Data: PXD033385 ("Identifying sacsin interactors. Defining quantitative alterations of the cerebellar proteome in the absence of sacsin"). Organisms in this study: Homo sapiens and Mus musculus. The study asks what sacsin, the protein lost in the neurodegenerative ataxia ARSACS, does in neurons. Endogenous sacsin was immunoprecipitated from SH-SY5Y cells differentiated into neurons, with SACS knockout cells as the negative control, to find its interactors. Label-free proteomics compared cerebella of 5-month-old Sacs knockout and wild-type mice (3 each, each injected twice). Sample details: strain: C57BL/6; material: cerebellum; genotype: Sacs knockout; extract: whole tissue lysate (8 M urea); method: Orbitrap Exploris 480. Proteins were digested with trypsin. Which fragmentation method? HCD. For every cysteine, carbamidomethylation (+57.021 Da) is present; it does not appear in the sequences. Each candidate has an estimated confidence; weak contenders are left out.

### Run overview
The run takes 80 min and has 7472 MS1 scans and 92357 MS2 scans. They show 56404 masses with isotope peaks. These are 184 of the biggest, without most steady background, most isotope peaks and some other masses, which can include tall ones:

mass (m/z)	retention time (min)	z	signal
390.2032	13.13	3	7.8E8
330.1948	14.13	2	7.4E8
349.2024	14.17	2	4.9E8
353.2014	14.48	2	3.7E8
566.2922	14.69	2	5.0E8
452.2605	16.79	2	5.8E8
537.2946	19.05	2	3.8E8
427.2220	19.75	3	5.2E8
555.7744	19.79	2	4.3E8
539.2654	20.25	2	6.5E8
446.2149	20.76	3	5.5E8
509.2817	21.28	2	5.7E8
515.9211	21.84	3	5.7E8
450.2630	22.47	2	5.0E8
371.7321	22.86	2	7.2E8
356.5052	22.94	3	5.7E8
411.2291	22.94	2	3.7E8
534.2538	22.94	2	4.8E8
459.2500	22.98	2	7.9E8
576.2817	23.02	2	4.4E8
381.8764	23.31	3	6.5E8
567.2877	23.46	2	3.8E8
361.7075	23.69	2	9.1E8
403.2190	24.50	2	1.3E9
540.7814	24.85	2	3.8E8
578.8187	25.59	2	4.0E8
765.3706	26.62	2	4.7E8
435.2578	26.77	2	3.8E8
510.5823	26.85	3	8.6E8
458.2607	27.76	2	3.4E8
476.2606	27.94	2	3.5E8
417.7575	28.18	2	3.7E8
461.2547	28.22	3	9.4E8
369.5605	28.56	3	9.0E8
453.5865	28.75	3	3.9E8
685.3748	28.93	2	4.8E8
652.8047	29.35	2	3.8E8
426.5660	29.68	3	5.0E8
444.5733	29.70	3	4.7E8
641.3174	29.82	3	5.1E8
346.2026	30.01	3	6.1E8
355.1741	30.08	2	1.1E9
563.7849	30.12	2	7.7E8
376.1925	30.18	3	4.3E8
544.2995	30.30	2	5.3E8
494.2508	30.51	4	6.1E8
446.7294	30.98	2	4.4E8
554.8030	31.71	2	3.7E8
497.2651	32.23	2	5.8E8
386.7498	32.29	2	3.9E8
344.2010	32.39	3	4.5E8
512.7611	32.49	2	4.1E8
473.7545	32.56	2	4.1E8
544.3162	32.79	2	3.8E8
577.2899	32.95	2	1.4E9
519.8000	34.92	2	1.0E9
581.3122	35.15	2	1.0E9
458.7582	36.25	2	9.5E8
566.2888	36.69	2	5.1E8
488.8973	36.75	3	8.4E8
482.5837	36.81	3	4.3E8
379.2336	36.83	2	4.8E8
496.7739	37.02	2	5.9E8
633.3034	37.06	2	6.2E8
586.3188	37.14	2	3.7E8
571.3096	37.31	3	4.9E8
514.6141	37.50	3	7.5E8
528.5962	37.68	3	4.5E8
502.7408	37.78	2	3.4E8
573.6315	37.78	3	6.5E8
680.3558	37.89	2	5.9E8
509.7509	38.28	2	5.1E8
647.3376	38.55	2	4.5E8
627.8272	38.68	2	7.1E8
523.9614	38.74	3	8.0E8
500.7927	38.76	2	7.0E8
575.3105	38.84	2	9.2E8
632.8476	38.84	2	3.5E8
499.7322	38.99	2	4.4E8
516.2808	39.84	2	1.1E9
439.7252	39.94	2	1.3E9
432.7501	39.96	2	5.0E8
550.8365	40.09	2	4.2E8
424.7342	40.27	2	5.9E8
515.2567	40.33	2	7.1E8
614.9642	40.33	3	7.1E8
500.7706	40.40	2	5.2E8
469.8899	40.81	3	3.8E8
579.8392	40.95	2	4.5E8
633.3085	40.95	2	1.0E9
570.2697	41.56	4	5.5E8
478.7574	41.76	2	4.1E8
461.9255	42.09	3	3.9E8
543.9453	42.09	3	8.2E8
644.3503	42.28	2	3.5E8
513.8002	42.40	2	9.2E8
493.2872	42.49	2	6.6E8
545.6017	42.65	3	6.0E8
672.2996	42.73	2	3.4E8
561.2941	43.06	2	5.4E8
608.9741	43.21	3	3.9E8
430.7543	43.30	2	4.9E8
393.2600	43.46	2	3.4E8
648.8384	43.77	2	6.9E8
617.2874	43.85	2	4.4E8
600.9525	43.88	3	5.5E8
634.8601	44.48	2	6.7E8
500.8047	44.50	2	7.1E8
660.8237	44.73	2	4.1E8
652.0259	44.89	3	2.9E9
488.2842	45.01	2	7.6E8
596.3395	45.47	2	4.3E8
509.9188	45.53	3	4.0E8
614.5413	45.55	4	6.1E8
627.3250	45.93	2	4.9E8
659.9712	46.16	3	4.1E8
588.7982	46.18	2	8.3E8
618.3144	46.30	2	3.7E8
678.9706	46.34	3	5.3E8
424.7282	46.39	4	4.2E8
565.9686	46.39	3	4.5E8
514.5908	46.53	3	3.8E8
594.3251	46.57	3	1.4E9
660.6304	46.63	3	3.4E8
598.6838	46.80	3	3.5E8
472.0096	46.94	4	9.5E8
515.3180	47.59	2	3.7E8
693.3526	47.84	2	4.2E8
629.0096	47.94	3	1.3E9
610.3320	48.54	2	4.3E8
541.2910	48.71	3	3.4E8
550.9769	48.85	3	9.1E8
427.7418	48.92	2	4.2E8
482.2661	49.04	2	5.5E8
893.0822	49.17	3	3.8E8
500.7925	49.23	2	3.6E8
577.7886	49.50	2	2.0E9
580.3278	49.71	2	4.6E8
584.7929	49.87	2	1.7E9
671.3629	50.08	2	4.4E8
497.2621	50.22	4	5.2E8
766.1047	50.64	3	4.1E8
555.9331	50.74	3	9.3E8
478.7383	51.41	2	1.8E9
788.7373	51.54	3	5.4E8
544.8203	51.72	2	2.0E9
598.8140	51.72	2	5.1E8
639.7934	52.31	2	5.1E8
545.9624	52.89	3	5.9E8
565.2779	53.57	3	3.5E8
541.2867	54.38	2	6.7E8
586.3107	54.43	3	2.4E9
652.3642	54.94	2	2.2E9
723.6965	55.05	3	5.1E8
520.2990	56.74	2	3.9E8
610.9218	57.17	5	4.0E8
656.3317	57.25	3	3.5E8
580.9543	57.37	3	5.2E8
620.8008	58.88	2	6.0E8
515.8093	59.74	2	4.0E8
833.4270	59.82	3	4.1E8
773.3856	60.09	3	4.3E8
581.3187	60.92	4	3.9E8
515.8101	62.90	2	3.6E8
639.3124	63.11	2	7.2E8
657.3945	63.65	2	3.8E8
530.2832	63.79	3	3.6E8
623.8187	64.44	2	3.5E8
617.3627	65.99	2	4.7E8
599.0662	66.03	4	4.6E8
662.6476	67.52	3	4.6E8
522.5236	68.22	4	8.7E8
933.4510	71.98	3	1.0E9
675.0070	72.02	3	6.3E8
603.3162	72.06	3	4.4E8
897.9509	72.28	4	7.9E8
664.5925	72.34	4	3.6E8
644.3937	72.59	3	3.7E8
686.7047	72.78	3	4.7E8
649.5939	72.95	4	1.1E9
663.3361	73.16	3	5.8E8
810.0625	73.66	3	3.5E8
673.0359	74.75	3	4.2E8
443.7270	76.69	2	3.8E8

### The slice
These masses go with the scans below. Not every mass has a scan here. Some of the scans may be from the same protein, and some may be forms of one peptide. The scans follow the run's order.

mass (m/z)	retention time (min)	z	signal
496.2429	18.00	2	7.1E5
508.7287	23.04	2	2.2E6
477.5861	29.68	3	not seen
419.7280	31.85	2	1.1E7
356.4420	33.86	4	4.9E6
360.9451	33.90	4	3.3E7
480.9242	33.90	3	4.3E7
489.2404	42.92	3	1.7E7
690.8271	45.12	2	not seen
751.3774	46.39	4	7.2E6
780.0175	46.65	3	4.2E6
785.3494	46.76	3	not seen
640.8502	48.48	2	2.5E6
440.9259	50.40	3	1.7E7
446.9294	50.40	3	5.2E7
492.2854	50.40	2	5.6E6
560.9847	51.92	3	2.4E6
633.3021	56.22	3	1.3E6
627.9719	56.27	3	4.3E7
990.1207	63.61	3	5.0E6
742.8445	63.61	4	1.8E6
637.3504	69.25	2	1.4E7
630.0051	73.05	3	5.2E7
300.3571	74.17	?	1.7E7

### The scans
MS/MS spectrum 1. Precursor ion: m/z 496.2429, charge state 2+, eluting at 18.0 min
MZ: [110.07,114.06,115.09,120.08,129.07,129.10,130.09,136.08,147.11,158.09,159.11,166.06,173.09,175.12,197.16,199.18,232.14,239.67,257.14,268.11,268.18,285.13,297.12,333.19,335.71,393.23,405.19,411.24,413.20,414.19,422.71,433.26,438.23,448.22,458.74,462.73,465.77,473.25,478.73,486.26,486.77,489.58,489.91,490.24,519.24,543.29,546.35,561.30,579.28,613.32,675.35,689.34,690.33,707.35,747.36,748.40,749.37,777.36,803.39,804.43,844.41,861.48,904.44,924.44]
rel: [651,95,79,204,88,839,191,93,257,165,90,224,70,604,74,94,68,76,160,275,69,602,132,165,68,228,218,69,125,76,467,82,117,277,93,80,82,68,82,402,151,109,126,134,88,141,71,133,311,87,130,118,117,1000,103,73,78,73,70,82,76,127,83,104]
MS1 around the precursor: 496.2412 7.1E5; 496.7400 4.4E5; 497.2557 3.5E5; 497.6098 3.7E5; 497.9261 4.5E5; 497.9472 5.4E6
Peptide: FHQADAFR (0.95)
Source protein: Clavesin-1 (Clvs1, Q9D4C9)
Peak labels: y(6) at 707.35, immonium H at 110.07, y(1) at 175.12, b(2) at 285.13, y(7)++ at 422.71, y(5) at 579.28, y(3) at 393.23, immonium F at 120.08, y(1)-NH3 at 158.09, a(2) at 257.14, y(4)-H2O at 490.24, b(3) at 413.20, y(6)-H2O at 689.34, y(6)-NH3 at 690.33, y(7)-NH3++ at 414.19, y(7) at 844.41

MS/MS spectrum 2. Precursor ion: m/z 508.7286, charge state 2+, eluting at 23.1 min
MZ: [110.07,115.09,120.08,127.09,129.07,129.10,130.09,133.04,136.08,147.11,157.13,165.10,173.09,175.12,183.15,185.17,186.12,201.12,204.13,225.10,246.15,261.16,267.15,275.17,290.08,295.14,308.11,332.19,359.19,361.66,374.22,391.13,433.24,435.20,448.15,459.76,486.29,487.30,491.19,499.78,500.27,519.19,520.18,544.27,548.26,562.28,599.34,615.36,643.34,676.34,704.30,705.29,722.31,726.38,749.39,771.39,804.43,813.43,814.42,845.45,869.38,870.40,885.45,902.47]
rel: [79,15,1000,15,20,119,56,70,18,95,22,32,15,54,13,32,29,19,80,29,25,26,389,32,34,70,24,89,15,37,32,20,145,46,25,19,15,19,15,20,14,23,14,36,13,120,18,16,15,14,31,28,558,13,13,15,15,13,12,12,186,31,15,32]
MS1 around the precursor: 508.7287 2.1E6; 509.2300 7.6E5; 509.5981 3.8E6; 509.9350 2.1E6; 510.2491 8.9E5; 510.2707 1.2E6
Peptide: FFCETGAGK (0.99)
Source protein: Tubulin alpha-4A chain (Tuba4a, P68368)
Peak labels: immonium F at 120.08, y(7) at 722.31, a(2) at 267.15, y(8) at 869.38, y(5) at 433.24, y(6) at 562.28, y(1)-H2O at 129.10, y(1) at 147.11, y(4) at 332.19, y(2) at 204.13, b(2) at 295.14, immonium C(cam) at 133.04, y(1)-NH3 at 130.09, y(8)++ at 435.20, y(7)++ at 361.66, y(6)-H2O at 544.27, int CE at 290.08, y(3) at 275.17, y(7)-H2O at 704.30, y(2)-H2O at 186.12, y(7)-NH3 at 705.29, int CETG at 448.15, int FC at 308.11, int GA at 129.07

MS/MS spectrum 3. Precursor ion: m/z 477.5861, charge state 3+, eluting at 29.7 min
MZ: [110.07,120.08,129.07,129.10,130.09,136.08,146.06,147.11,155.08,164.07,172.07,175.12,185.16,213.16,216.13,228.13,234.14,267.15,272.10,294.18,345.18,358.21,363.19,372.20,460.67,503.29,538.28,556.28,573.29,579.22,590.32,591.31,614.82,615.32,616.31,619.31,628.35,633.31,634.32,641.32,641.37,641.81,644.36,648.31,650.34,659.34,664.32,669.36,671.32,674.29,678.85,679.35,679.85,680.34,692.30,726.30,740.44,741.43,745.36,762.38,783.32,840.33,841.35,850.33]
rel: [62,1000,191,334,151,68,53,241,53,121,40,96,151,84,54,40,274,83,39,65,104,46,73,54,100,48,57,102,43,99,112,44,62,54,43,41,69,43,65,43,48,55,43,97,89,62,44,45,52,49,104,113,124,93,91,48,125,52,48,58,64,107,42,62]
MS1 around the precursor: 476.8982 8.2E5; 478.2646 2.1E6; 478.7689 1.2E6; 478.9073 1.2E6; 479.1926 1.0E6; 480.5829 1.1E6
Peptide: SRAGPSLQMQDLK (0.90)
Source protein: Pre-mRNA cleavage complex 2 protein Pcf11 (Pcf11, G3X9Z4)
Peak labels: y(1)-H2O at 129.10, y(1) at 147.11, y(1)-NH3 at 130.09, b(6) at 556.28, y(5) at 634.32, y(6) at 762.38, b(6)-H2O at 538.28, b(4) at 372.20, y(4) at 503.29, y(6)-NH3 at 745.36, b(7) at 669.36, y(5)-H2O at 616.31

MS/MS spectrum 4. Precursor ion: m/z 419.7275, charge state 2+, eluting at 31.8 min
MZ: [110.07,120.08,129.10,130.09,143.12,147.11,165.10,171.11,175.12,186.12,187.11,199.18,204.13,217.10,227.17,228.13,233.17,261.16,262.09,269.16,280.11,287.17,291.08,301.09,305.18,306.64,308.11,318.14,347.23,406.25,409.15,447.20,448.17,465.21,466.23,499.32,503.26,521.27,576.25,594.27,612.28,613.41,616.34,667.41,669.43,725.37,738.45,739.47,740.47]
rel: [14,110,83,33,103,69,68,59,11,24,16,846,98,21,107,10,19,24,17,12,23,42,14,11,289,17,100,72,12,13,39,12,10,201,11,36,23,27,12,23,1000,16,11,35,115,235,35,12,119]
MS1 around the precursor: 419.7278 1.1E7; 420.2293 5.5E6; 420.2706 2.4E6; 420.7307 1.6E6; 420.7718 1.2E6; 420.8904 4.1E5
Peptide: LIFCTGK (0.50); LLFCTGK (0.50)
I/L variants: identical fragment masses.
Source protein: 2-oxoglutarate dehydrogenase complex component E1 (Ogdh, Q60597) (or a close relative)
Peak labels for the first candidate: y(5) at 612.28, a(2) at 199.18, y(3) at 305.18, y(6) at 725.37, y(4) at 465.21, immonium F at 120.08, b(2) at 227.17, int FC at 308.11, y(2) at 204.13, y(1)-H2O at 129.10, y(1) at 147.11, y(3)-H2O at 287.17, int FCT at 409.15, y(1)-NH3 at 130.09, int IF at 261.16, y(2)-H2O at 186.12, y(5)-H2O at 594.27, int FC-CO at 280.11, int IF-CO at 233.17, y(5)++ at 306.64, int CT at 262.09, y(2)-NH3 at 187.11, y(4)-H2O at 447.20

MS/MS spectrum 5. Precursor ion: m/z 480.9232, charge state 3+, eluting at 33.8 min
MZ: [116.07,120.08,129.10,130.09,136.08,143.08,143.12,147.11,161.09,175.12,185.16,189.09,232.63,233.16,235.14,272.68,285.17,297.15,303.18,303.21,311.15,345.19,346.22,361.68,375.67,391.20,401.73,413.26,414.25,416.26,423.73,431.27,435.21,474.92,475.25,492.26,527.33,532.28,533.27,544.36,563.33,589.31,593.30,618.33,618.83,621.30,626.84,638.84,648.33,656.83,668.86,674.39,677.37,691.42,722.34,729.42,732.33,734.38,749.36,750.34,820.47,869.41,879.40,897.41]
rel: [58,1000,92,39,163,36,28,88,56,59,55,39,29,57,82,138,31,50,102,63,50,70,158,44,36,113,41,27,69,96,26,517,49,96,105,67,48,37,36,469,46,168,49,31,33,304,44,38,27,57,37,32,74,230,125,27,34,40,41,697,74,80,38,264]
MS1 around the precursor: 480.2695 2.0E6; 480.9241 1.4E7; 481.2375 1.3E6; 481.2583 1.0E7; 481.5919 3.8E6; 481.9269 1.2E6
Peptide: STRFEEFLQRK (0.99)
Source protein: 2-oxoglutarate dehydrogenase complex component E1 (Ogdh, Q60597)
Peak labels: immonium F at 120.08, b(6) at 750.34, y(3) at 431.27, y(4) at 544.36, b(5) at 621.30, b(7) at 897.41, y(5) at 691.42, y(5)++ at 346.22, y(4)++ at 272.68, a(6) at 722.34, y(7)++ at 475.25, parent-H2O+++ at 474.92, y(1)-H2O at 129.10, y(1) at 147.11, a(7) at 869.41, y(10)++ at 677.37, y(6) at 820.47, b(3) at 345.19, y(3)-NH3 at 414.25, b(4) at 492.26, y(2) at 303.21, a(2) at 161.09, b(5)++ at 311.15, a(5) at 593.30, y(4)-NH3 at 527.33, y(9)++ at 626.84, y(6)-H2O++ at 401.73, y(1)-NH3 at 130.09, b(2) at 189.09, b(7)-H2O at 879.40, b(6)++ at 375.67, b(6)-H2O at 732.33, y(9)-NH3++ isotope at 618.83, y(5)-NH3 at 674.39, y(9)-NH3++ at 618.33, int QR at 285.17, y(3)-H2O at 413.26

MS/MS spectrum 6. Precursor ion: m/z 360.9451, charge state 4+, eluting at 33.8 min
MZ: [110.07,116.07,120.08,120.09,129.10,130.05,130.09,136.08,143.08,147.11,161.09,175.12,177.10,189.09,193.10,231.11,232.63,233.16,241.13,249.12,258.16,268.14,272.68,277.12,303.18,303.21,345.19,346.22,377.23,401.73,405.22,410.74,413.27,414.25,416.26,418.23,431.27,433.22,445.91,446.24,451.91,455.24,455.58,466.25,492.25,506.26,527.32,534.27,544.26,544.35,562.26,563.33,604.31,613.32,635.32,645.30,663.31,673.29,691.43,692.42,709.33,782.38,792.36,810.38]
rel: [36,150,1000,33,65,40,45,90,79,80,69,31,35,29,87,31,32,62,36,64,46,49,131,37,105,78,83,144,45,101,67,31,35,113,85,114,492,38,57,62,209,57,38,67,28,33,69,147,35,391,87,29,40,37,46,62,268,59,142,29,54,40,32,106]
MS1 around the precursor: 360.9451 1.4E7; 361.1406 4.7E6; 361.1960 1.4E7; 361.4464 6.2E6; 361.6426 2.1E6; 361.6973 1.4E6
Same neutral mass as scan 5, at another charge and at about the same time. Recurring here: scan 5's b(4), y(1), y(2), y(3), y(4), y(4)++, y(5) and y(5)++.
Peptide: STRFEEFLQRK (0.99)
Source protein: 2-oxoglutarate dehydrogenase complex component E1 (Ogdh, Q60597)
Peak labels: immonium F at 120.08, y(3) at 431.27, y(4) at 544.35, y(10)+++ at 451.91, int TRFE at 534.27, y(5)++ at 346.22, y(5) at 691.43, y(4)++ at 272.68, y(9)+++ at 418.23, y(3)-NH3 at 414.25, y(6)-H2O++ at 401.73, int RFEE at 562.26, b(3) at 345.19, y(1) at 147.11, y(2) at 303.21, y(4)-NH3 at 527.32, a(2) at 161.09, int TRF at 405.22, y(7)-H2O++ at 466.25, y(1)-H2O at 129.10, int FE-CO at 249.12, int TR at 258.16, y(1)-NH3 at 130.09, int RFE at 433.22, int FE at 277.12, y(6)++ at 410.74, b(2) at 189.09, b(4) at 492.25

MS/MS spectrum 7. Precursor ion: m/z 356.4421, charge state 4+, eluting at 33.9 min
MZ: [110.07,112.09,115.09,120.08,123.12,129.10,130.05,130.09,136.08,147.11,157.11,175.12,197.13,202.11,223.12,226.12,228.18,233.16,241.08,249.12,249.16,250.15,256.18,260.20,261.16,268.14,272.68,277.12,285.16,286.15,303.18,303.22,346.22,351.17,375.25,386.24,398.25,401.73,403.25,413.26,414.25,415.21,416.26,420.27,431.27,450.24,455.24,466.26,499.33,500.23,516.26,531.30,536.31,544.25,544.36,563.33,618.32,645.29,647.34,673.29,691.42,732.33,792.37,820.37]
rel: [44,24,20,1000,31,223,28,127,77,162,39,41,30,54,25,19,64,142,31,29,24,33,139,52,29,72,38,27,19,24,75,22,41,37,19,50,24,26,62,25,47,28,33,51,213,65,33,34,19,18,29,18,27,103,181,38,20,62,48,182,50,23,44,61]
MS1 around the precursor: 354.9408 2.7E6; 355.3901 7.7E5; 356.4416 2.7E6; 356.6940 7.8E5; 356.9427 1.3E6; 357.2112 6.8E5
Relative to scan 5, this peptide measures about 18.01 Da lighter. Shared peaks include scan 5's y(1), y(2), y(3), y(4), y(4)++, y(5) and y(5)++. Moved by the same mass, divided by the ion's charge: scan 5's b(6) to 732.33, y(7)++ to 466.26.
Peptide: STRFEE[-18.0106]FLQRK (0.65); ST[-18.0106]RFEEFLQRK (0.10); STRFE[-18.0106]EFLQRK (0.05); S[-18.0106]TRFEEFLQRK (0.05)
Same sequence; the site is what is uncertain.
Source protein: 2-oxoglutarate dehydrogenase complex component E1 (Ogdh, Q60597)
Peak labels for the first candidate: immonium F at 120.08, y(1)-H2O at 129.10, y(3) at 431.27, y(4) at 544.36, y(1) at 147.11, int FL-CO at 233.16, y(1)-NH3 at 130.09, int RFEE[-18.0106] at 544.25, y(5) at 691.42, y(3)-NH3 at 414.25, y(5)++ at 346.22, y(4)++ at 272.68, y(7)++ at 466.26, int EE[-18.0106] at 241.08, int FE-CO at 249.12, int FL at 261.16, int FE at 277.12, y(6)++ at 401.73, y(3)-H2O at 413.26, int LQR at 398.25, immonium R-NH3 at 112.09, b(6) at 732.33, y(2) at 303.22

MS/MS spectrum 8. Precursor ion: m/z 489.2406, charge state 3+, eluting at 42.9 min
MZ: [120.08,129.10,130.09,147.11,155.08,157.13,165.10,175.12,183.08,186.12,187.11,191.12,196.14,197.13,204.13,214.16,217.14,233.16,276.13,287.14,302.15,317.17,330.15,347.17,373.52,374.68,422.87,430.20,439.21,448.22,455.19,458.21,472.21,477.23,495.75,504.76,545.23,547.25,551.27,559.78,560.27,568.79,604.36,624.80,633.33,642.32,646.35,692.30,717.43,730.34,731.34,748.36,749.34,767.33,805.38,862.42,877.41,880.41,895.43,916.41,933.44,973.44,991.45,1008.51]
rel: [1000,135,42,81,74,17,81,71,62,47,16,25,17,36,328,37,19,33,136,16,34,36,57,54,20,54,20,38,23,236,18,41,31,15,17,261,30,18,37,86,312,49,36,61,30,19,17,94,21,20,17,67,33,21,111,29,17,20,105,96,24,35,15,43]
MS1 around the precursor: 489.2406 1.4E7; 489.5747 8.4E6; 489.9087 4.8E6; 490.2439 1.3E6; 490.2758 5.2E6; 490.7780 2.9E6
Peptide: [-18.0106]-EAFQLFDRTGDGK (0.75)
Source protein: Myosin light polypeptide 6 (Myl6, Q60605), if the peptide is right
Peak labels: immonium F at 120.08, y(2) at 204.13, y(10)-NH3++ at 560.27, y(9)++ at 504.76, y(8)++ at 448.22, int FQ at 276.13, y(1)-H2O at 129.10, y(8) at 895.43, y(10)-H2O++ at 559.78, y(1) at 147.11, a(2) at 155.08, y(7) at 748.36, b(2) at 183.08, b(3) at 330.15, y(7)++ at 374.68, int AFQ at 347.17, y(10)++ at 568.79, y(2)-H2O at 186.12, y(9) at 1008.51, y(1)-NH3 at 130.09, b(4) at 458.21, a(4) at 430.20, y(6)++ at 317.17, a(3) at 302.15, y(6) at 633.33, y(8)-H2O++ at 439.21, y(7)-H2O at 730.34, y(11)++ at 642.32, y(8)-H2O at 877.41, y(9)-H2O++ at 495.75, y(7)-NH3 at 731.34, y(2)-NH3 at 187.11, y(5) at 477.23

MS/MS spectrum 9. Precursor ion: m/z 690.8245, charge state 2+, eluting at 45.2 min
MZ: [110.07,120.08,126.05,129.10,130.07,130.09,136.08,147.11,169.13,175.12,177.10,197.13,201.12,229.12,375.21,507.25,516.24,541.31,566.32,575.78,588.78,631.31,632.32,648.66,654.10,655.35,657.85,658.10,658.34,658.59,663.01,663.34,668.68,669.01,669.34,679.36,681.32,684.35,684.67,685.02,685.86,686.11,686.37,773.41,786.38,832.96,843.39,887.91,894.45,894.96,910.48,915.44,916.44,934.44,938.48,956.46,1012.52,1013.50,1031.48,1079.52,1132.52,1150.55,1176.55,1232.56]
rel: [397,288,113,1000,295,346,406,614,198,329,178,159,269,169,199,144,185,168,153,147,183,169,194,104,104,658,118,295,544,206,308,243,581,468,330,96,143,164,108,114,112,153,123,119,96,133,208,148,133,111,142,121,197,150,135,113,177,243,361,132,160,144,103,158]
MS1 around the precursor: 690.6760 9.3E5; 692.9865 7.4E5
Peptide: GFYGLHESDLDK (0.75)
Source protein: 2-oxoglutarate dehydrogenase complex component E1 (Ogdh, Q60597), if the peptide is right
Peak labels: y(1)-H2O at 129.10, y(1) at 147.11, immonium Y at 136.08, immonium H at 110.07, y(1)-NH3 at 130.09, immonium F at 120.08, y(9) at 1013.50, y(7) at 843.39, y(10)++ at 588.78, a(2) at 177.10, y(9)++ at 507.25, y(8) at 956.46, y(10) at 1176.55

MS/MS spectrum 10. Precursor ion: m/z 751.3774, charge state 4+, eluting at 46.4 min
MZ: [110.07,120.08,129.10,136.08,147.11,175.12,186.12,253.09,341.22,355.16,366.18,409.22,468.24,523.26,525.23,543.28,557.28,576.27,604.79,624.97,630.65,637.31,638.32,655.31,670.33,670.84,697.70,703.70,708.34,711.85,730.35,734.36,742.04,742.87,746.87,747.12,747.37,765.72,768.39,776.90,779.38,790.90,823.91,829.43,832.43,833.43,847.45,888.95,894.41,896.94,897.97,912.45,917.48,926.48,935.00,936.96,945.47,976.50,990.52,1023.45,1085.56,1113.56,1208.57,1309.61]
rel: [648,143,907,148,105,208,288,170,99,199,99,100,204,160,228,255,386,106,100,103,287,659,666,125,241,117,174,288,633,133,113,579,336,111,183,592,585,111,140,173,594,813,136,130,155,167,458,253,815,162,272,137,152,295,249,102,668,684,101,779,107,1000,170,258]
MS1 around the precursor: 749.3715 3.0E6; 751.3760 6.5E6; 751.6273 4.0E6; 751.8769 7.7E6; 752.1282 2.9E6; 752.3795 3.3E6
Peptide: NGPYRQLFHPEQLITGKEDAANNYAR (0.99)
Source protein: Tubulin alpha-4A chain (Tuba4a, P68368)
Peak labels: b(9) at 1113.56, y(8) at 894.41, b(13)++ at 790.90, y(9) at 1023.45, b(8) at 976.50, y(17)++ at 945.47, immonium H at 110.07, y(6) at 708.34, y(7) at 779.38, parent-NH3++++ at 747.12, parent-NH3++++ isotope at 747.37, b(12)++ at 734.36, b(14)++ at 847.45, b(9)++ at 557.28, b(19)+++ at 742.04, b(16)++ at 926.48, b(18)+++ at 703.70, int GK at 186.12, y(17)+++ at 630.65, b(15)++ at 897.97, y(12) at 1309.61, b(15)-H2O++ at 888.95, b(11)++ at 670.33, y(1) at 175.12, int PEQL at 468.24, int PEQ at 355.16, parent-H2O++++ at 746.87, y(11) at 1208.57, y(16)++ at 896.94, y(4) at 523.26, y(15)++ at 832.43, b(16)-H2O++ at 917.48, immonium Y at 136.08, immonium F at 120.08, y(14)++ at 768.39, y(15)-NH3++ at 823.91, y(13)++ at 711.85, b(7) at 829.43, y(12)++ at 655.31, b(20)+++ at 765.72, a(9) at 1085.56, y(10)++ at 576.27, y(17)-NH3++ at 936.96, b(17)++ at 990.52, y(11)++ at 604.79, y(3) at 409.22

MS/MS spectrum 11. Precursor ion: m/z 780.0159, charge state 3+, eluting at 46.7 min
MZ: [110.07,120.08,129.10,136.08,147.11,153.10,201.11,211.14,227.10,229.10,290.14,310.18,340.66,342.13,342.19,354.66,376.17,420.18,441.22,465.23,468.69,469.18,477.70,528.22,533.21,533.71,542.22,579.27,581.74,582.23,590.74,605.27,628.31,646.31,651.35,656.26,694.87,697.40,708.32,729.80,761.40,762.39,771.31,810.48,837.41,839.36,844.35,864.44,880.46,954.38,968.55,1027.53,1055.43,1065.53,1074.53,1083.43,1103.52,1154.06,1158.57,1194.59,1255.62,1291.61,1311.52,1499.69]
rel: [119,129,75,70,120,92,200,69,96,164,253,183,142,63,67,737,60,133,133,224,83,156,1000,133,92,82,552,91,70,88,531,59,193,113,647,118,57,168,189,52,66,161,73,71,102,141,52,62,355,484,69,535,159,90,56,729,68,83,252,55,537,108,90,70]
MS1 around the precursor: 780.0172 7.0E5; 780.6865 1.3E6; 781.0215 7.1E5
Peptide: RNGHNEMDEPMFTQPLMYK (0.99)
Source protein: 2-oxoglutarate dehydrogenase complex component E1 (Ogdh, Q60597)
Peak labels: b(8)++ at 477.70, b(6)++ at 354.66, b(9) at 1083.43, y(5) at 651.35, b(9)++ at 542.22, y(10) at 1255.62, y(8) at 1027.53, b(10)++ at 590.74, b(8) at 954.38, y(7) at 880.46, b(5)++ at 290.14, y(9) at 1158.57, b(4) at 465.23, int PM-CO at 201.11, y(10)++ at 628.31, b(6) at 708.32, y(2) at 310.18, int PM at 229.10, y(6)-NH3 at 762.39, a(9) at 1055.43, b(8)-NH3++ at 469.18, b(7) at 839.36, b(7)++ at 420.18, y(3) at 441.22, immonium F at 120.08, y(1) at 147.11, immonium H at 110.07, b(11)++ at 656.26, int EP at 227.10, b(9)-H2O++ at 533.21, b(5) at 579.27, b(11) at 1311.52, b(10)-NH3++ at 582.23, b(8)-H2O++ at 468.69, b(9)-NH3++ at 533.71, y(1)-H2O at 129.10, b(13)-H2O++ at 771.31, b(10)-H2O++ at 581.74, immonium Y at 136.08, y(12) at 1499.69, int PL at 211.14, int PLM at 342.19, int DEP at 342.13, int PMF at 376.17, int PMFTQ at 605.27, b(12)++ at 729.80, b(14)++ at 844.35
Likely co-fragmented peptide: RLLEQGITGPEGHVLSHPEEVEAEAVYR/4 at m/z 779.65, with b(6) at 697.40, b(7) at 810.48, y(7) at 837.41, b(9) at 968.55, y(9) at 1065.53, y(11) at 1291.61

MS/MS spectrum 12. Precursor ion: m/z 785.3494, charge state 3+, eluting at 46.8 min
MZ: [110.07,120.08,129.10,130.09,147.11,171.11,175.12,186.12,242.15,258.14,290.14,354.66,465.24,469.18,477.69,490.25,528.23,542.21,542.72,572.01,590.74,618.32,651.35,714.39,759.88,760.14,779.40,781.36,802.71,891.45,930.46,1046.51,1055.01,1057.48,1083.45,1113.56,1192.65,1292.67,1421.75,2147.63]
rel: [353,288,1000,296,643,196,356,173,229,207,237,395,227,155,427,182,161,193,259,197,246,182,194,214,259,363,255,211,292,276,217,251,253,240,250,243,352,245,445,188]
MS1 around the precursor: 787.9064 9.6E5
Relative to scan 11, this peptide measures about 16.00 Da heavier. The peaks in common include scan 11's b(5)++, b(6)++, b(8)++, b(9), b(9)++, b(10)++, y(1) and y(5).
Peptide: RNGHNEMDEPM[+15.9949]FTQPLMYK (0.99)
Source protein: 2-oxoglutarate dehydrogenase complex component E1 (Ogdh, Q60597)
Peak labels: y(1)-H2O at 129.10, y(1) at 147.11, b(8)++ at 477.69, b(6)++ at 354.66, immonium H at 110.07, y(1)-NH3 at 130.09, immonium F at 120.08, y(6) at 779.40, b(9) at 1083.45, b(10)++ at 590.74, b(5)++ at 290.14, b(4) at 465.24, y(5) at 651.35, b(9)++ at 542.21, b(8)-NH3++ at 469.18

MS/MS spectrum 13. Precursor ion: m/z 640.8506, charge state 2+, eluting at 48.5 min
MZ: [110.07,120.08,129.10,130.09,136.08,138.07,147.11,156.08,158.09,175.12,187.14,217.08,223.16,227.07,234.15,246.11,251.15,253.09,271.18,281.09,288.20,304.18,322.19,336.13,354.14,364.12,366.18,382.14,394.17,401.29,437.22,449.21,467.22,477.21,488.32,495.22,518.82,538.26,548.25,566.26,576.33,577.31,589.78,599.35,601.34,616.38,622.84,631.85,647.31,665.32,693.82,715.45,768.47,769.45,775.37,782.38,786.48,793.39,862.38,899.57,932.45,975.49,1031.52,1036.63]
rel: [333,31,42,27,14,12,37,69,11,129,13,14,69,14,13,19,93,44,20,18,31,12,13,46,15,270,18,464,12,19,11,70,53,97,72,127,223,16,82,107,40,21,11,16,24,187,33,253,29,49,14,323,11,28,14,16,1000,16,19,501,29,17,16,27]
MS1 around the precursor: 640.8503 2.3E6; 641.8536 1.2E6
Peptide: EDHLAVQSLIR (0.99)
Source protein: 2-oxoglutarate dehydrogenase complex component E1 (Ogdh, Q60597) (or a close relative)
Peak labels: y(7) at 786.48, y(8) at 899.57, b(3) at 382.14, immonium H at 110.07, y(6) at 715.45, b(3)-H2O at 364.12, parent-H2O++ at 631.85, y(9)++ at 518.82, y(5) at 616.38, y(1) at 175.12, b(4) at 495.22, b(5) at 566.26, b(4)-H2O at 477.21, int HL at 251.15, b(5)-H2O at 548.25, y(4) at 488.32, int HL-CO at 223.16, a(4) at 467.22, b(6) at 665.32, int DH at 253.09, y(10)++ at 576.33, y(2) at 288.20, b(6)-H2O at 647.31, y(7)-NH3 at 769.45, y(9) at 1036.63, y(2)-NH3 at 271.18, y(3) at 401.29, int DHL at 366.18, b(9)-H2O at 975.49, b(7) at 793.39, a(5) at 538.26, y(5)-NH3 at 599.35, a(3) at 354.14, a(2) at 217.08, b(7)-H2O at 775.37, b(2)-H2O at 227.07, int HLA at 322.19, y(1)-NH3 at 158.09, y(7)-H2O at 768.47, int DHLA at 437.22

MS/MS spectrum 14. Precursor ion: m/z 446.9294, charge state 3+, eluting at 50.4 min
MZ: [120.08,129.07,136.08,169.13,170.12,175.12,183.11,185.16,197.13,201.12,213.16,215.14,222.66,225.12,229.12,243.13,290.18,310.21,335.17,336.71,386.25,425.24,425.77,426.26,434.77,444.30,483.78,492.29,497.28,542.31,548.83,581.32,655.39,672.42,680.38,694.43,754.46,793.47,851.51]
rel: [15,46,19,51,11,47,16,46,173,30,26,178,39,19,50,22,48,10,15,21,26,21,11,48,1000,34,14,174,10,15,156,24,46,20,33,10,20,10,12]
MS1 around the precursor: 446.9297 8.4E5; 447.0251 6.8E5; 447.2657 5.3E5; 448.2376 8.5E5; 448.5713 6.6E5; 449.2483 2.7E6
Peptide: EIIDPVLDRIR (0.99)
Source protein: Tubulin alpha-4A chain (Tuba4a, P68368)
Peak labels: y(7)++ at 434.77, a(2) at 215.14, y(8)++ at 492.29, int PV at 197.13, y(9)++ at 548.83, int PV-CO at 169.13, int ID at 229.12, y(7)-NH3++ at 426.26, y(1) at 175.12, y(5)-NH3 at 655.39, int VL-CO at 185.16, y(3)++ at 222.66, y(3) at 444.30, int ID-CO at 201.12, y(6)++ at 386.25, int VL at 213.16, b(2) at 243.13, int IDPV at 425.24, y(5)++ at 336.71, y(5) at 672.42, y(6)-NH3 at 754.46, b(2)-H2O at 225.12, y(4)-NH3 at 542.31, y(8)-NH3++ at 483.78, y(7)-NH3 at 851.51, y(7)-H2O++ at 425.77, int PVL at 310.21, int PVLDRI at 694.43

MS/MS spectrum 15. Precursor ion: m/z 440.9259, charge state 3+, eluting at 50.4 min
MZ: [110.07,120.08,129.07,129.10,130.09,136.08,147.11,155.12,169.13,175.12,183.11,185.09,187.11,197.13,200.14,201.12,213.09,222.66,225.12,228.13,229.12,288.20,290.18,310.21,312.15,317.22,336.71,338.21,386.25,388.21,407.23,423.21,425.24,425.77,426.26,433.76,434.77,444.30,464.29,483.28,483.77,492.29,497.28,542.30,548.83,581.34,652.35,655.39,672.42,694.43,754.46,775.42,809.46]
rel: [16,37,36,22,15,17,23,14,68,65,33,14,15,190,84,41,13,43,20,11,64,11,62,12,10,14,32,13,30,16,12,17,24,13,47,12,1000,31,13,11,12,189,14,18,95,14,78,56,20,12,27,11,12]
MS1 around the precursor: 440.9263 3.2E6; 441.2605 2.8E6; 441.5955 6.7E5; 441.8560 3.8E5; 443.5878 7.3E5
Against scan 14, this peptide measures about 18.01 Da lighter. Recurring here: that scan's y(3), y(3)++, y(5), y(5)++, y(6)++, y(7)++, y(8)++ and y(9)++. Moved by the same mass: scan 14's b(2) to 225.12.
Peptide: [-18.0106]-EIIDPVLDRIR (0.75)
Source protein: Tubulin alpha-4A chain (Tuba4a, P68368), if the peptide is right
Peak labels: y(7)++ at 434.77, a(2) at 197.13, y(8)++ at 492.29, y(9)++ at 548.83, y(1) at 175.12, int ID at 229.12, y(5)-NH3 at 655.39, y(7)-NH3++ at 426.26, y(3)++ at 222.66, int ID-CO at 201.12, y(5)++ at 336.71, y(3) at 444.30, y(6)++ at 386.25, y(6)-NH3 at 754.46, int IDPV at 425.24, y(5) at 672.42, b(2) at 225.12, y(4)-NH3 at 542.30, int PVLDR at 581.34, int DP-CO at 185.09, int DP at 213.09, b(3) at 338.21, y(7)-H2O++ at 425.77, y(8)-NH3++ at 483.77, int PVLDRI at 694.43, a(3) at 310.21, y(8)-H2O++ at 483.28, y(2) at 288.20, int DPV at 312.15

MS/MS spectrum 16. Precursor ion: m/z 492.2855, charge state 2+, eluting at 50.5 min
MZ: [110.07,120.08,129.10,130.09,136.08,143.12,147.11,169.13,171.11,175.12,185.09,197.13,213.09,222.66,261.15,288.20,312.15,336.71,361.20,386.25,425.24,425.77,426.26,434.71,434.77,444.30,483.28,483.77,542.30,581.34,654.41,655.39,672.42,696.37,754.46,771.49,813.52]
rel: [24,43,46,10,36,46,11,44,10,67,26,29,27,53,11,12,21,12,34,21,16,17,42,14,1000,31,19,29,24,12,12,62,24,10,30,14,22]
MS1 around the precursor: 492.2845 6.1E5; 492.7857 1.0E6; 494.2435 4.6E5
Compared with scan 14, this peptide measures about 355.21 Da lighter. The two peak together, so the shorter may have broken off the longer in the ion source. Recurring here: scan 14's y(1), y(3), y(5), y(5)++, y(6)++ and y(7)++.
Peptide: DPVLDRIR (0.99)
Source protein: Tubulin alpha-4A chain (Tuba4a, P68368)
Peak labels: y(7)++ at 434.77, y(1) at 175.12, y(5)-NH3 at 655.39, int PV-CO at 169.13, y(7)-NH3++ at 426.26, y(3) at 444.30, y(6)-NH3 at 754.46, parent-NH3++ at 483.77, int PV at 197.13, b(2) at 213.09, a(2) at 185.09, y(4)-NH3 at 542.30, y(5) at 672.42, y(6)++ at 386.25, b(3) at 312.15, parent-H2O++ at 483.28, y(7)-H2O++ at 425.77, b(4) at 425.24, y(6) at 771.49, int PVLDR at 581.34, y(5)++ at 336.71, y(5)-H2O at 654.41, y(2) at 288.20, b(6) at 696.37

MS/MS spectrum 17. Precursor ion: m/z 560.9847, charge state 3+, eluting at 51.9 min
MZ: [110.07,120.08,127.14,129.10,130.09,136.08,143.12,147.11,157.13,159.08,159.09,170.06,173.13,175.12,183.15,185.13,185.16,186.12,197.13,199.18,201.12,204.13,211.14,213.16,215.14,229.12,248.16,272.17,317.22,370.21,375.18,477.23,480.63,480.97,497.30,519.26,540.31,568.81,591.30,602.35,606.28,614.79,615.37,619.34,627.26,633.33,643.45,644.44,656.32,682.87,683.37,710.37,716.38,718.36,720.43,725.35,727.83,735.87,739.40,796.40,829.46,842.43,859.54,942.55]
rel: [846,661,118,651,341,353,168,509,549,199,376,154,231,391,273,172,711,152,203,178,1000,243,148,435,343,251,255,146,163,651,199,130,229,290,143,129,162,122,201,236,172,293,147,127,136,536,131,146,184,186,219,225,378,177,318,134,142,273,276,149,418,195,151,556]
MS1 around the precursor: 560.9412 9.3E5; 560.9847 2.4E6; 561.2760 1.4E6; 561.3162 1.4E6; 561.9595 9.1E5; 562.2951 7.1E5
Peptide: IFRPSDLIHGEVLGK (0.99)
Source protein: LIM domain kinase 1 (Limk1, P53668)
Peak labels: immonium H at 110.07, immonium F at 120.08, y(7)++ at 370.21, y(1)-H2O at 129.10, b(8) at 942.55, b(11)++ at 633.33, y(1) at 147.11, b(7) at 829.46, b(6) at 716.38, y(1)-NH3 at 130.09, y(7) at 739.40, y(2) at 204.13, y(6) at 602.35, b(12)++ isotope at 683.37, b(12)++ at 682.87, y(3) at 317.22, b(9)++ at 540.31, y(2)-H2O at 186.12, b(10)++ at 568.81

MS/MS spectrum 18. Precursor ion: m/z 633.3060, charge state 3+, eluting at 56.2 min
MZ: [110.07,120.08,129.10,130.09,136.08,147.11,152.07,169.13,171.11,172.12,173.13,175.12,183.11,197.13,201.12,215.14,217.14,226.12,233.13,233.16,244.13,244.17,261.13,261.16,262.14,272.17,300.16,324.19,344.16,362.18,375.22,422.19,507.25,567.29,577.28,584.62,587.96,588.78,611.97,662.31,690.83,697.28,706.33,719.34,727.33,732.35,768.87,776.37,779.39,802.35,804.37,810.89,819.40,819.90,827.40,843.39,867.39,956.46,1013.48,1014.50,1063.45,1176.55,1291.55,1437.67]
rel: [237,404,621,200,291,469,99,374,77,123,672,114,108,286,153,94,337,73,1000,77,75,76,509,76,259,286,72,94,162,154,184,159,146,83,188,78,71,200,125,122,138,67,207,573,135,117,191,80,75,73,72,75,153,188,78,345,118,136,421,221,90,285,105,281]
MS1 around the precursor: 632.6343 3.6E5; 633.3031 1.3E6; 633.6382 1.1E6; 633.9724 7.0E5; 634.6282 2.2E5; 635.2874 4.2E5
Peptide: M[+15.9949]LTVGGFYGLHESDLDK (0.99)
Source protein: a variant or close relative of 2-oxoglutarate dehydrogenase complex component E1 (Ogdh, Q60597)
Peak labels: a(2) at 233.13, int TV-CO at 173.13, y(1)-H2O at 129.10, y(13)++ at 719.34, b(2) at 261.13, y(1) at 147.11, y(9) at 1013.48, immonium F at 120.08, y(7) at 843.39, immonium Y at 136.08, b(2)-CH4SO at 197.13, y(10) at 1176.55, y(13) at 1437.67, y(2) at 262.14, immonium H at 110.07, y(6) at 706.33, y(1)-NH3 at 130.09, y(10)++ at 588.78, y(14)++ at 768.87, y(5) at 577.28, y(15)++ isotope at 819.90, y(3) at 375.22, b(3)-H2O at 344.16, y(7)++ at 422.19, b(3) at 362.18, int TV at 201.12, y(15)++ at 819.40, y(9)++ at 507.25, y(12)++ at 690.83, y(8) at 956.46, y(11)++ at 662.31, b(16)-H2O++ at 867.39, int TV-H2O at 183.11, int LT at 215.14, int GL at 171.11, y(2)-H2O at 244.13, y(15)-NH3++ at 810.89

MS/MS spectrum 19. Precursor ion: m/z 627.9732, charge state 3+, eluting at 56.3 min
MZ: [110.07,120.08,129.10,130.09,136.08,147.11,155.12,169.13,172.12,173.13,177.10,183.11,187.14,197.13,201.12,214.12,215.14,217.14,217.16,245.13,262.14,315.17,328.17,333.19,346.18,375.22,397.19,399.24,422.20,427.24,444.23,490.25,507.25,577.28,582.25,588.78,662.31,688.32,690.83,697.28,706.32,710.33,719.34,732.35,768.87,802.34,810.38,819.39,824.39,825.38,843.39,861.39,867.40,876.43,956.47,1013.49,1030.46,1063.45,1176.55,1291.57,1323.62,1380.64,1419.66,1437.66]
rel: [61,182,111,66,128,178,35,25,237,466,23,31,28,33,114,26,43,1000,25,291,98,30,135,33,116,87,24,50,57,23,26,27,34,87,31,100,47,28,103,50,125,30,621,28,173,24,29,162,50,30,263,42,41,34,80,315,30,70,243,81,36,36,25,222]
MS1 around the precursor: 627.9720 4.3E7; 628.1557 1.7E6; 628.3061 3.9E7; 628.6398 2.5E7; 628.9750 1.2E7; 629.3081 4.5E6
Relative to scan 18, the neutral mass is about 16.00 Da lighter. The peaks in common include scan 18's y(10), y(10)++, y(11)++, y(12)++, y(13), y(13)++, y(14)++ and y(15)++. Moved by the same mass: that scan's b(2) to 245.13, b(3) to 346.18.
Peptide: MLTVGGFYGLHESDLDK (0.99)
Source protein: a variant or close relative of 2-oxoglutarate dehydrogenase complex component E1 (Ogdh, Q60597)
Peak labels: a(2) at 217.14, y(13)++ at 719.34, int TV-CO at 173.13, y(9) at 1013.49, b(2) at 245.13, y(7) at 843.39, y(10) at 1176.55, y(13) at 1437.66, immonium F at 120.08, y(1) at 147.11, y(14)++ at 768.87, y(15)++ at 819.39, b(3)-H2O at 328.17, immonium Y at 136.08, y(6) at 706.32, b(3) at 346.18, int TV at 201.12, y(1)-H2O at 129.10, y(12)++ at 690.83, y(10)++ at 588.78, y(3) at 375.22, y(5) at 577.28, y(8) at 956.47, y(1)-NH3 at 130.09, immonium H at 110.07, y(7)++ at 422.20, y(11)++ at 662.31, int LT at 215.14, y(12) at 1380.64, y(11) at 1323.62, y(9)++ at 507.25, int LT-H2O at 197.13, int TV-H2O at 183.11, y(7)-H2O at 825.38, y(13)-H2O++ at 710.33, int TVGG at 315.17, y(15)-H2O++ at 810.38, int LT-CO at 187.14, y(4) at 490.25, int VGG at 214.12, y(13)-H2O at 1419.66, b(4)-H2O at 427.24

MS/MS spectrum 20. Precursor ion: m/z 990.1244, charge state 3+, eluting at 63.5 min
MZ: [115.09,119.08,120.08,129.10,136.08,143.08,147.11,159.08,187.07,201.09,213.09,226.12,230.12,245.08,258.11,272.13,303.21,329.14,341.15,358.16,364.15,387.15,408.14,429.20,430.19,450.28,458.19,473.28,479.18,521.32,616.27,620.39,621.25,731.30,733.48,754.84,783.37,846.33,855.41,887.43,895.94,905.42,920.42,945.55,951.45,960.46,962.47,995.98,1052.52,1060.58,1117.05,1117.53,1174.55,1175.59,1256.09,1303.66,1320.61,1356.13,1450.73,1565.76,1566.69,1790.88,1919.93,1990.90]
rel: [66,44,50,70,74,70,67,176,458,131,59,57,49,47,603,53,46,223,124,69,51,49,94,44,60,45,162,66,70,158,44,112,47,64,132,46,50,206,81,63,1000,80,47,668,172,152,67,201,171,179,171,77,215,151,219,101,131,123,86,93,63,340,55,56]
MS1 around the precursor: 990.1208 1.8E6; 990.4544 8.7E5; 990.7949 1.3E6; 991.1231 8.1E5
Peptide: DAAAEYDELAEPQDFQDDPDIVAFRK (0.99)
Source protein: Dynactin subunit 4 (Dctn4, Q8CBY8)
Peak labels: y(15)++ at 895.94, y(8) at 945.55, b(3) at 258.11, b(2) at 187.07, y(15) at 1790.88, b(4) at 329.14, y(21)++ at 1256.09, y(20)++ at 1174.55, y(17)++ at 995.98, y(9) at 1060.58, a(2) at 159.08, y(16)-H2O++ at 951.45, y(19)++ at 1117.05, y(18)++ at 1052.52, b(5) at 458.19, y(4) at 521.32, y(16)++ at 960.46, y(6) at 733.48, y(22)++ at 1320.61, int AE at 201.09, int PQD at 341.15, y(23)++ at 1356.13, y(5) at 620.39, y(11) at 1303.66, int EYD at 408.14, y(13) at 1565.76, y(12) at 1450.73, immonium Y at 136.08, y(1)-H2O at 129.10, int AA at 143.08, int AEYD at 479.18, int DEL at 358.16, y(1) at 147.11, int AA-CO at 115.09, y(8)++ at 473.28, int PQDFQD at 731.30, y(15)-NH3++ at 887.43, a(5) at 430.19, int DP at 213.09, int PQ at 226.12, y(16) at 1919.93, int AAE at 272.13, int AEY at 364.15, immonium F at 120.08, a(3) at 230.12, int DE at 245.08, b(6) at 621.25, y(2) at 303.21, y(3) at 450.28, int PQDFQ at 616.27

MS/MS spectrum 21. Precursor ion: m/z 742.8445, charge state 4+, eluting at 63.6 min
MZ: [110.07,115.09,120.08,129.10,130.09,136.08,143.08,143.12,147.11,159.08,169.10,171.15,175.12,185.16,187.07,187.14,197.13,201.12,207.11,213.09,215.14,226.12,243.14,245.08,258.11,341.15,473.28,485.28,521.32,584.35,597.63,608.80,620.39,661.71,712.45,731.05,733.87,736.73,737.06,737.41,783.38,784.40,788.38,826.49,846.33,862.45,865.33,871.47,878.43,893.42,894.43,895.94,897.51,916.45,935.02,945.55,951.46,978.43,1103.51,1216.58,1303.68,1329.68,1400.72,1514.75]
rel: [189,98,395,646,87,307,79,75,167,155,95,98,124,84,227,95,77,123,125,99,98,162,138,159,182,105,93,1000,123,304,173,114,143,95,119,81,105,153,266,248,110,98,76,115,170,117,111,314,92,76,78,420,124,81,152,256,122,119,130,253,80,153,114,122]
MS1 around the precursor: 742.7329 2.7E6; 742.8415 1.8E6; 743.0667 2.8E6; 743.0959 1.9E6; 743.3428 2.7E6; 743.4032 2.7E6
The same neutral mass as scan 20, in a different charge state and at about the same time. Shared peaks include that scan's b(3), y(1), y(4), y(5), y(8), y(8)++, y(11) and y(15)++.
Peptide: DAAAEYDELAEPQDFQDDPDIVAFRK (0.90)
Source protein: Dynactin subunit 4 (Dctn4, Q8CBY8)
Peak labels: y(1)-H2O at 129.10, y(15)++ at 895.94, immonium F at 120.08, immonium Y at 136.08, y(8) at 945.55, b(2) at 187.07, b(3) at 258.11, y(15)+++ at 597.63, y(1) at 147.11, a(2) at 159.08, y(5) at 620.39, y(4) at 521.32, y(16)-H2O++ at 951.46, b(8) at 865.33, y(13)++ at 783.38, int PQD at 341.15, y(8)++ at 473.28, y(1)-NH3 at 130.09, y(11) at 1303.68

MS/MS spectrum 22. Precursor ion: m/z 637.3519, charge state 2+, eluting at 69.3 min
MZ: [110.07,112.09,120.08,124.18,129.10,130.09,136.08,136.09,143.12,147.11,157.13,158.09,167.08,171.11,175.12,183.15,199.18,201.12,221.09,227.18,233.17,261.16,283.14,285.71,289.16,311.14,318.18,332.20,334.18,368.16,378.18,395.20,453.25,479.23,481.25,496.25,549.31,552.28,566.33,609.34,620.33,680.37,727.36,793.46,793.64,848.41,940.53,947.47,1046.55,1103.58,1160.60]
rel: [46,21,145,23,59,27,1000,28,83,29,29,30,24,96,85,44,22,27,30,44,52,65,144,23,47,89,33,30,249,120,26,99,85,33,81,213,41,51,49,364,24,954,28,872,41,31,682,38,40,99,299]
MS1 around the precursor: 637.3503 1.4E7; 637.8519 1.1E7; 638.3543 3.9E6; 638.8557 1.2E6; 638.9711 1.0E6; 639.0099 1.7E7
Peptide: LGYFLALTGYR (0.99)
Source protein: 3-hydroxyisobutyryl-CoA hydrolase, mitochondrial (Hibch, Q8QZS1)
Peak labels: immonium Y at 136.08, y(6) at 680.37, y(7) at 793.46, y(8) at 940.53, y(5) at 609.34, y(10) at 1160.60, b(3) at 334.18, y(4) at 496.25, immonium F at 120.08, int YF-CO at 283.14, int GYF at 368.16, y(9) at 1103.58, y(3) at 395.20, b(2) at 171.11, int YF at 311.14, y(1) at 175.12, a(4) at 453.25, a(2) at 143.12, b(4) at 481.25, int FL at 261.16, int FL-CO at 233.17, y(4)-NH3 at 479.23, int FLA at 332.20, y(1)-NH3 at 158.09, int GY at 221.09, y(3)-NH3 at 378.18, immonium R-NH3 at 112.09

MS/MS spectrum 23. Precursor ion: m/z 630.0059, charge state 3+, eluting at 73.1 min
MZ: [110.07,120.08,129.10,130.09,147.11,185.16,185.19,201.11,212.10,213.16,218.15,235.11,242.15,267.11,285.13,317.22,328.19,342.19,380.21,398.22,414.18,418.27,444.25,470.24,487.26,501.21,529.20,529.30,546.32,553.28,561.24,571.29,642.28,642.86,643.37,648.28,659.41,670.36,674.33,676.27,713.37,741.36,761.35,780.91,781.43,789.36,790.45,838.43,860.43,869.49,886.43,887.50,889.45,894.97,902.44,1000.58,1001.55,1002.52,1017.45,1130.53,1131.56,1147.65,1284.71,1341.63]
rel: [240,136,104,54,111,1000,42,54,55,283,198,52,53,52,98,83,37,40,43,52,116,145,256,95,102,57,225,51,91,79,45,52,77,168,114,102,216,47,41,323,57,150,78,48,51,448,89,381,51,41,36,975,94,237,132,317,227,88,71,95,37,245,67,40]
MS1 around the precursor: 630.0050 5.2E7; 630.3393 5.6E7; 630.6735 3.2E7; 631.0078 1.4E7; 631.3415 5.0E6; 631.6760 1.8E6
Peptide: VLDFEHFLPMLQTVAK (0.99)
Source protein: Myosin light polypeptide 6 (Myl6, Q60605)
Peak labels: a(2) at 185.16, y(8) at 887.50, y(14)++ at 838.43, y(9) at 1000.58, b(2) at 213.16, y(8)++ at 444.25, y(10) at 1147.65, immonium H at 110.07, y(15)++ at 894.97, int DFEH at 529.20, y(6) at 659.41, y(2) at 218.15, y(11)++ at 642.86, b(6) at 741.36, y(4) at 418.27, immonium F at 120.08, int FEH at 414.18, y(1) at 147.11, y(1)-H2O at 129.10, int HF at 285.13, int PMLQ at 470.24, y(5) at 546.32, y(7) at 790.45, y(3) at 317.22, y(11) at 1284.71, y(1)-NH3 at 130.09, int LQ at 242.15, int EH at 267.11, int PMLQT at 571.29, int HFL at 398.22, y(5)-NH3 at 529.30, y(13)++ at 780.91, int PMLQTV at 670.36, int FEHF at 561.24, y(8)-H2O at 869.49, int LPM at 342.19, b(3) at 328.19

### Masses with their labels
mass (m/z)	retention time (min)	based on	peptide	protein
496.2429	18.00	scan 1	FHQADAFR	Clvs1
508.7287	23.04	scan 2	FFCETGAGK	Tuba4a
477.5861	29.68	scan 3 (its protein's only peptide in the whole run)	SRAGPSLQMQDLK	Pcf11 (rests on one peptide)
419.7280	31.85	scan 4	LIFCTGK (I or L uncertain)	Ogdh (or a close relative)
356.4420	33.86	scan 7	STRFEE[-18.0106]FLQRK (site uncertain)	Ogdh
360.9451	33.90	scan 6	STRFEEFLQRK	Ogdh
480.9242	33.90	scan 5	STRFEEFLQRK	Ogdh
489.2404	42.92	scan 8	[-18.0106]-EAFQLFDRTGDGK (uncertain)	Myl6, if the peptide is right
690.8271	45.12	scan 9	GFYGLHESDLDK (uncertain)	Ogdh, if the peptide is right
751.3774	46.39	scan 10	NGPYRQLFHPEQLITGKEDAANNYAR	Tuba4a
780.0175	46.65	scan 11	RNGHNEMDEPMFTQPLMYK	Ogdh
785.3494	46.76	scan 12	RNGHNEMDEPM[+15.9949]FTQPLMYK	Ogdh
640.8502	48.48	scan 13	EDHLAVQSLIR	Ogdh (or a close relative)
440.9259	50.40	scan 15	[-18.0106]-EIIDPVLDRIR (uncertain)	Tuba4a, if the peptide is right
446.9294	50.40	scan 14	EIIDPVLDRIR	Tuba4a
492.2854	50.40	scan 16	DPVLDRIR	Tuba4a
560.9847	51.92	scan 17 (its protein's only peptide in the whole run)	IFRPSDLIHGEVLGK	Limk1 (rests on one peptide)
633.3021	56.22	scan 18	M[+15.9949]LTVGGFYGLHESDLDK	a variant or close relative of Ogdh
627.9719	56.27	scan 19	MLTVGGFYGLHESDLDK	a variant or close relative of Ogdh
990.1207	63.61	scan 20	DAAAEYDELAEPQDFQDDPDIVAFRK	Dctn4
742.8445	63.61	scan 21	DAAAEYDELAEPQDFQDDPDIVAFRK	Dctn4
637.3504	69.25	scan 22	LGYFLALTGYR	Hibch
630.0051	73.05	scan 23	VLDFEHFLPMLQTVAK	Myl6
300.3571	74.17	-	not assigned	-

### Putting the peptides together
- Scans 2, 10, 14 and 16: 4 peptides of Tubulin alpha-4A chain (Tuba4a, P68368). These scans cover residues 52-60, 80-105 and 113-123 of its 448 residues. Scan 15 may belong here too.
- Scans 4, 5, 6, 7, 11, 12, 13, 18 and 19: 5 peptides of 2-oxoglutarate dehydrogenase complex component E1 (Ogdh, Q60597) or of its close relatives. Scan 9 may belong here too.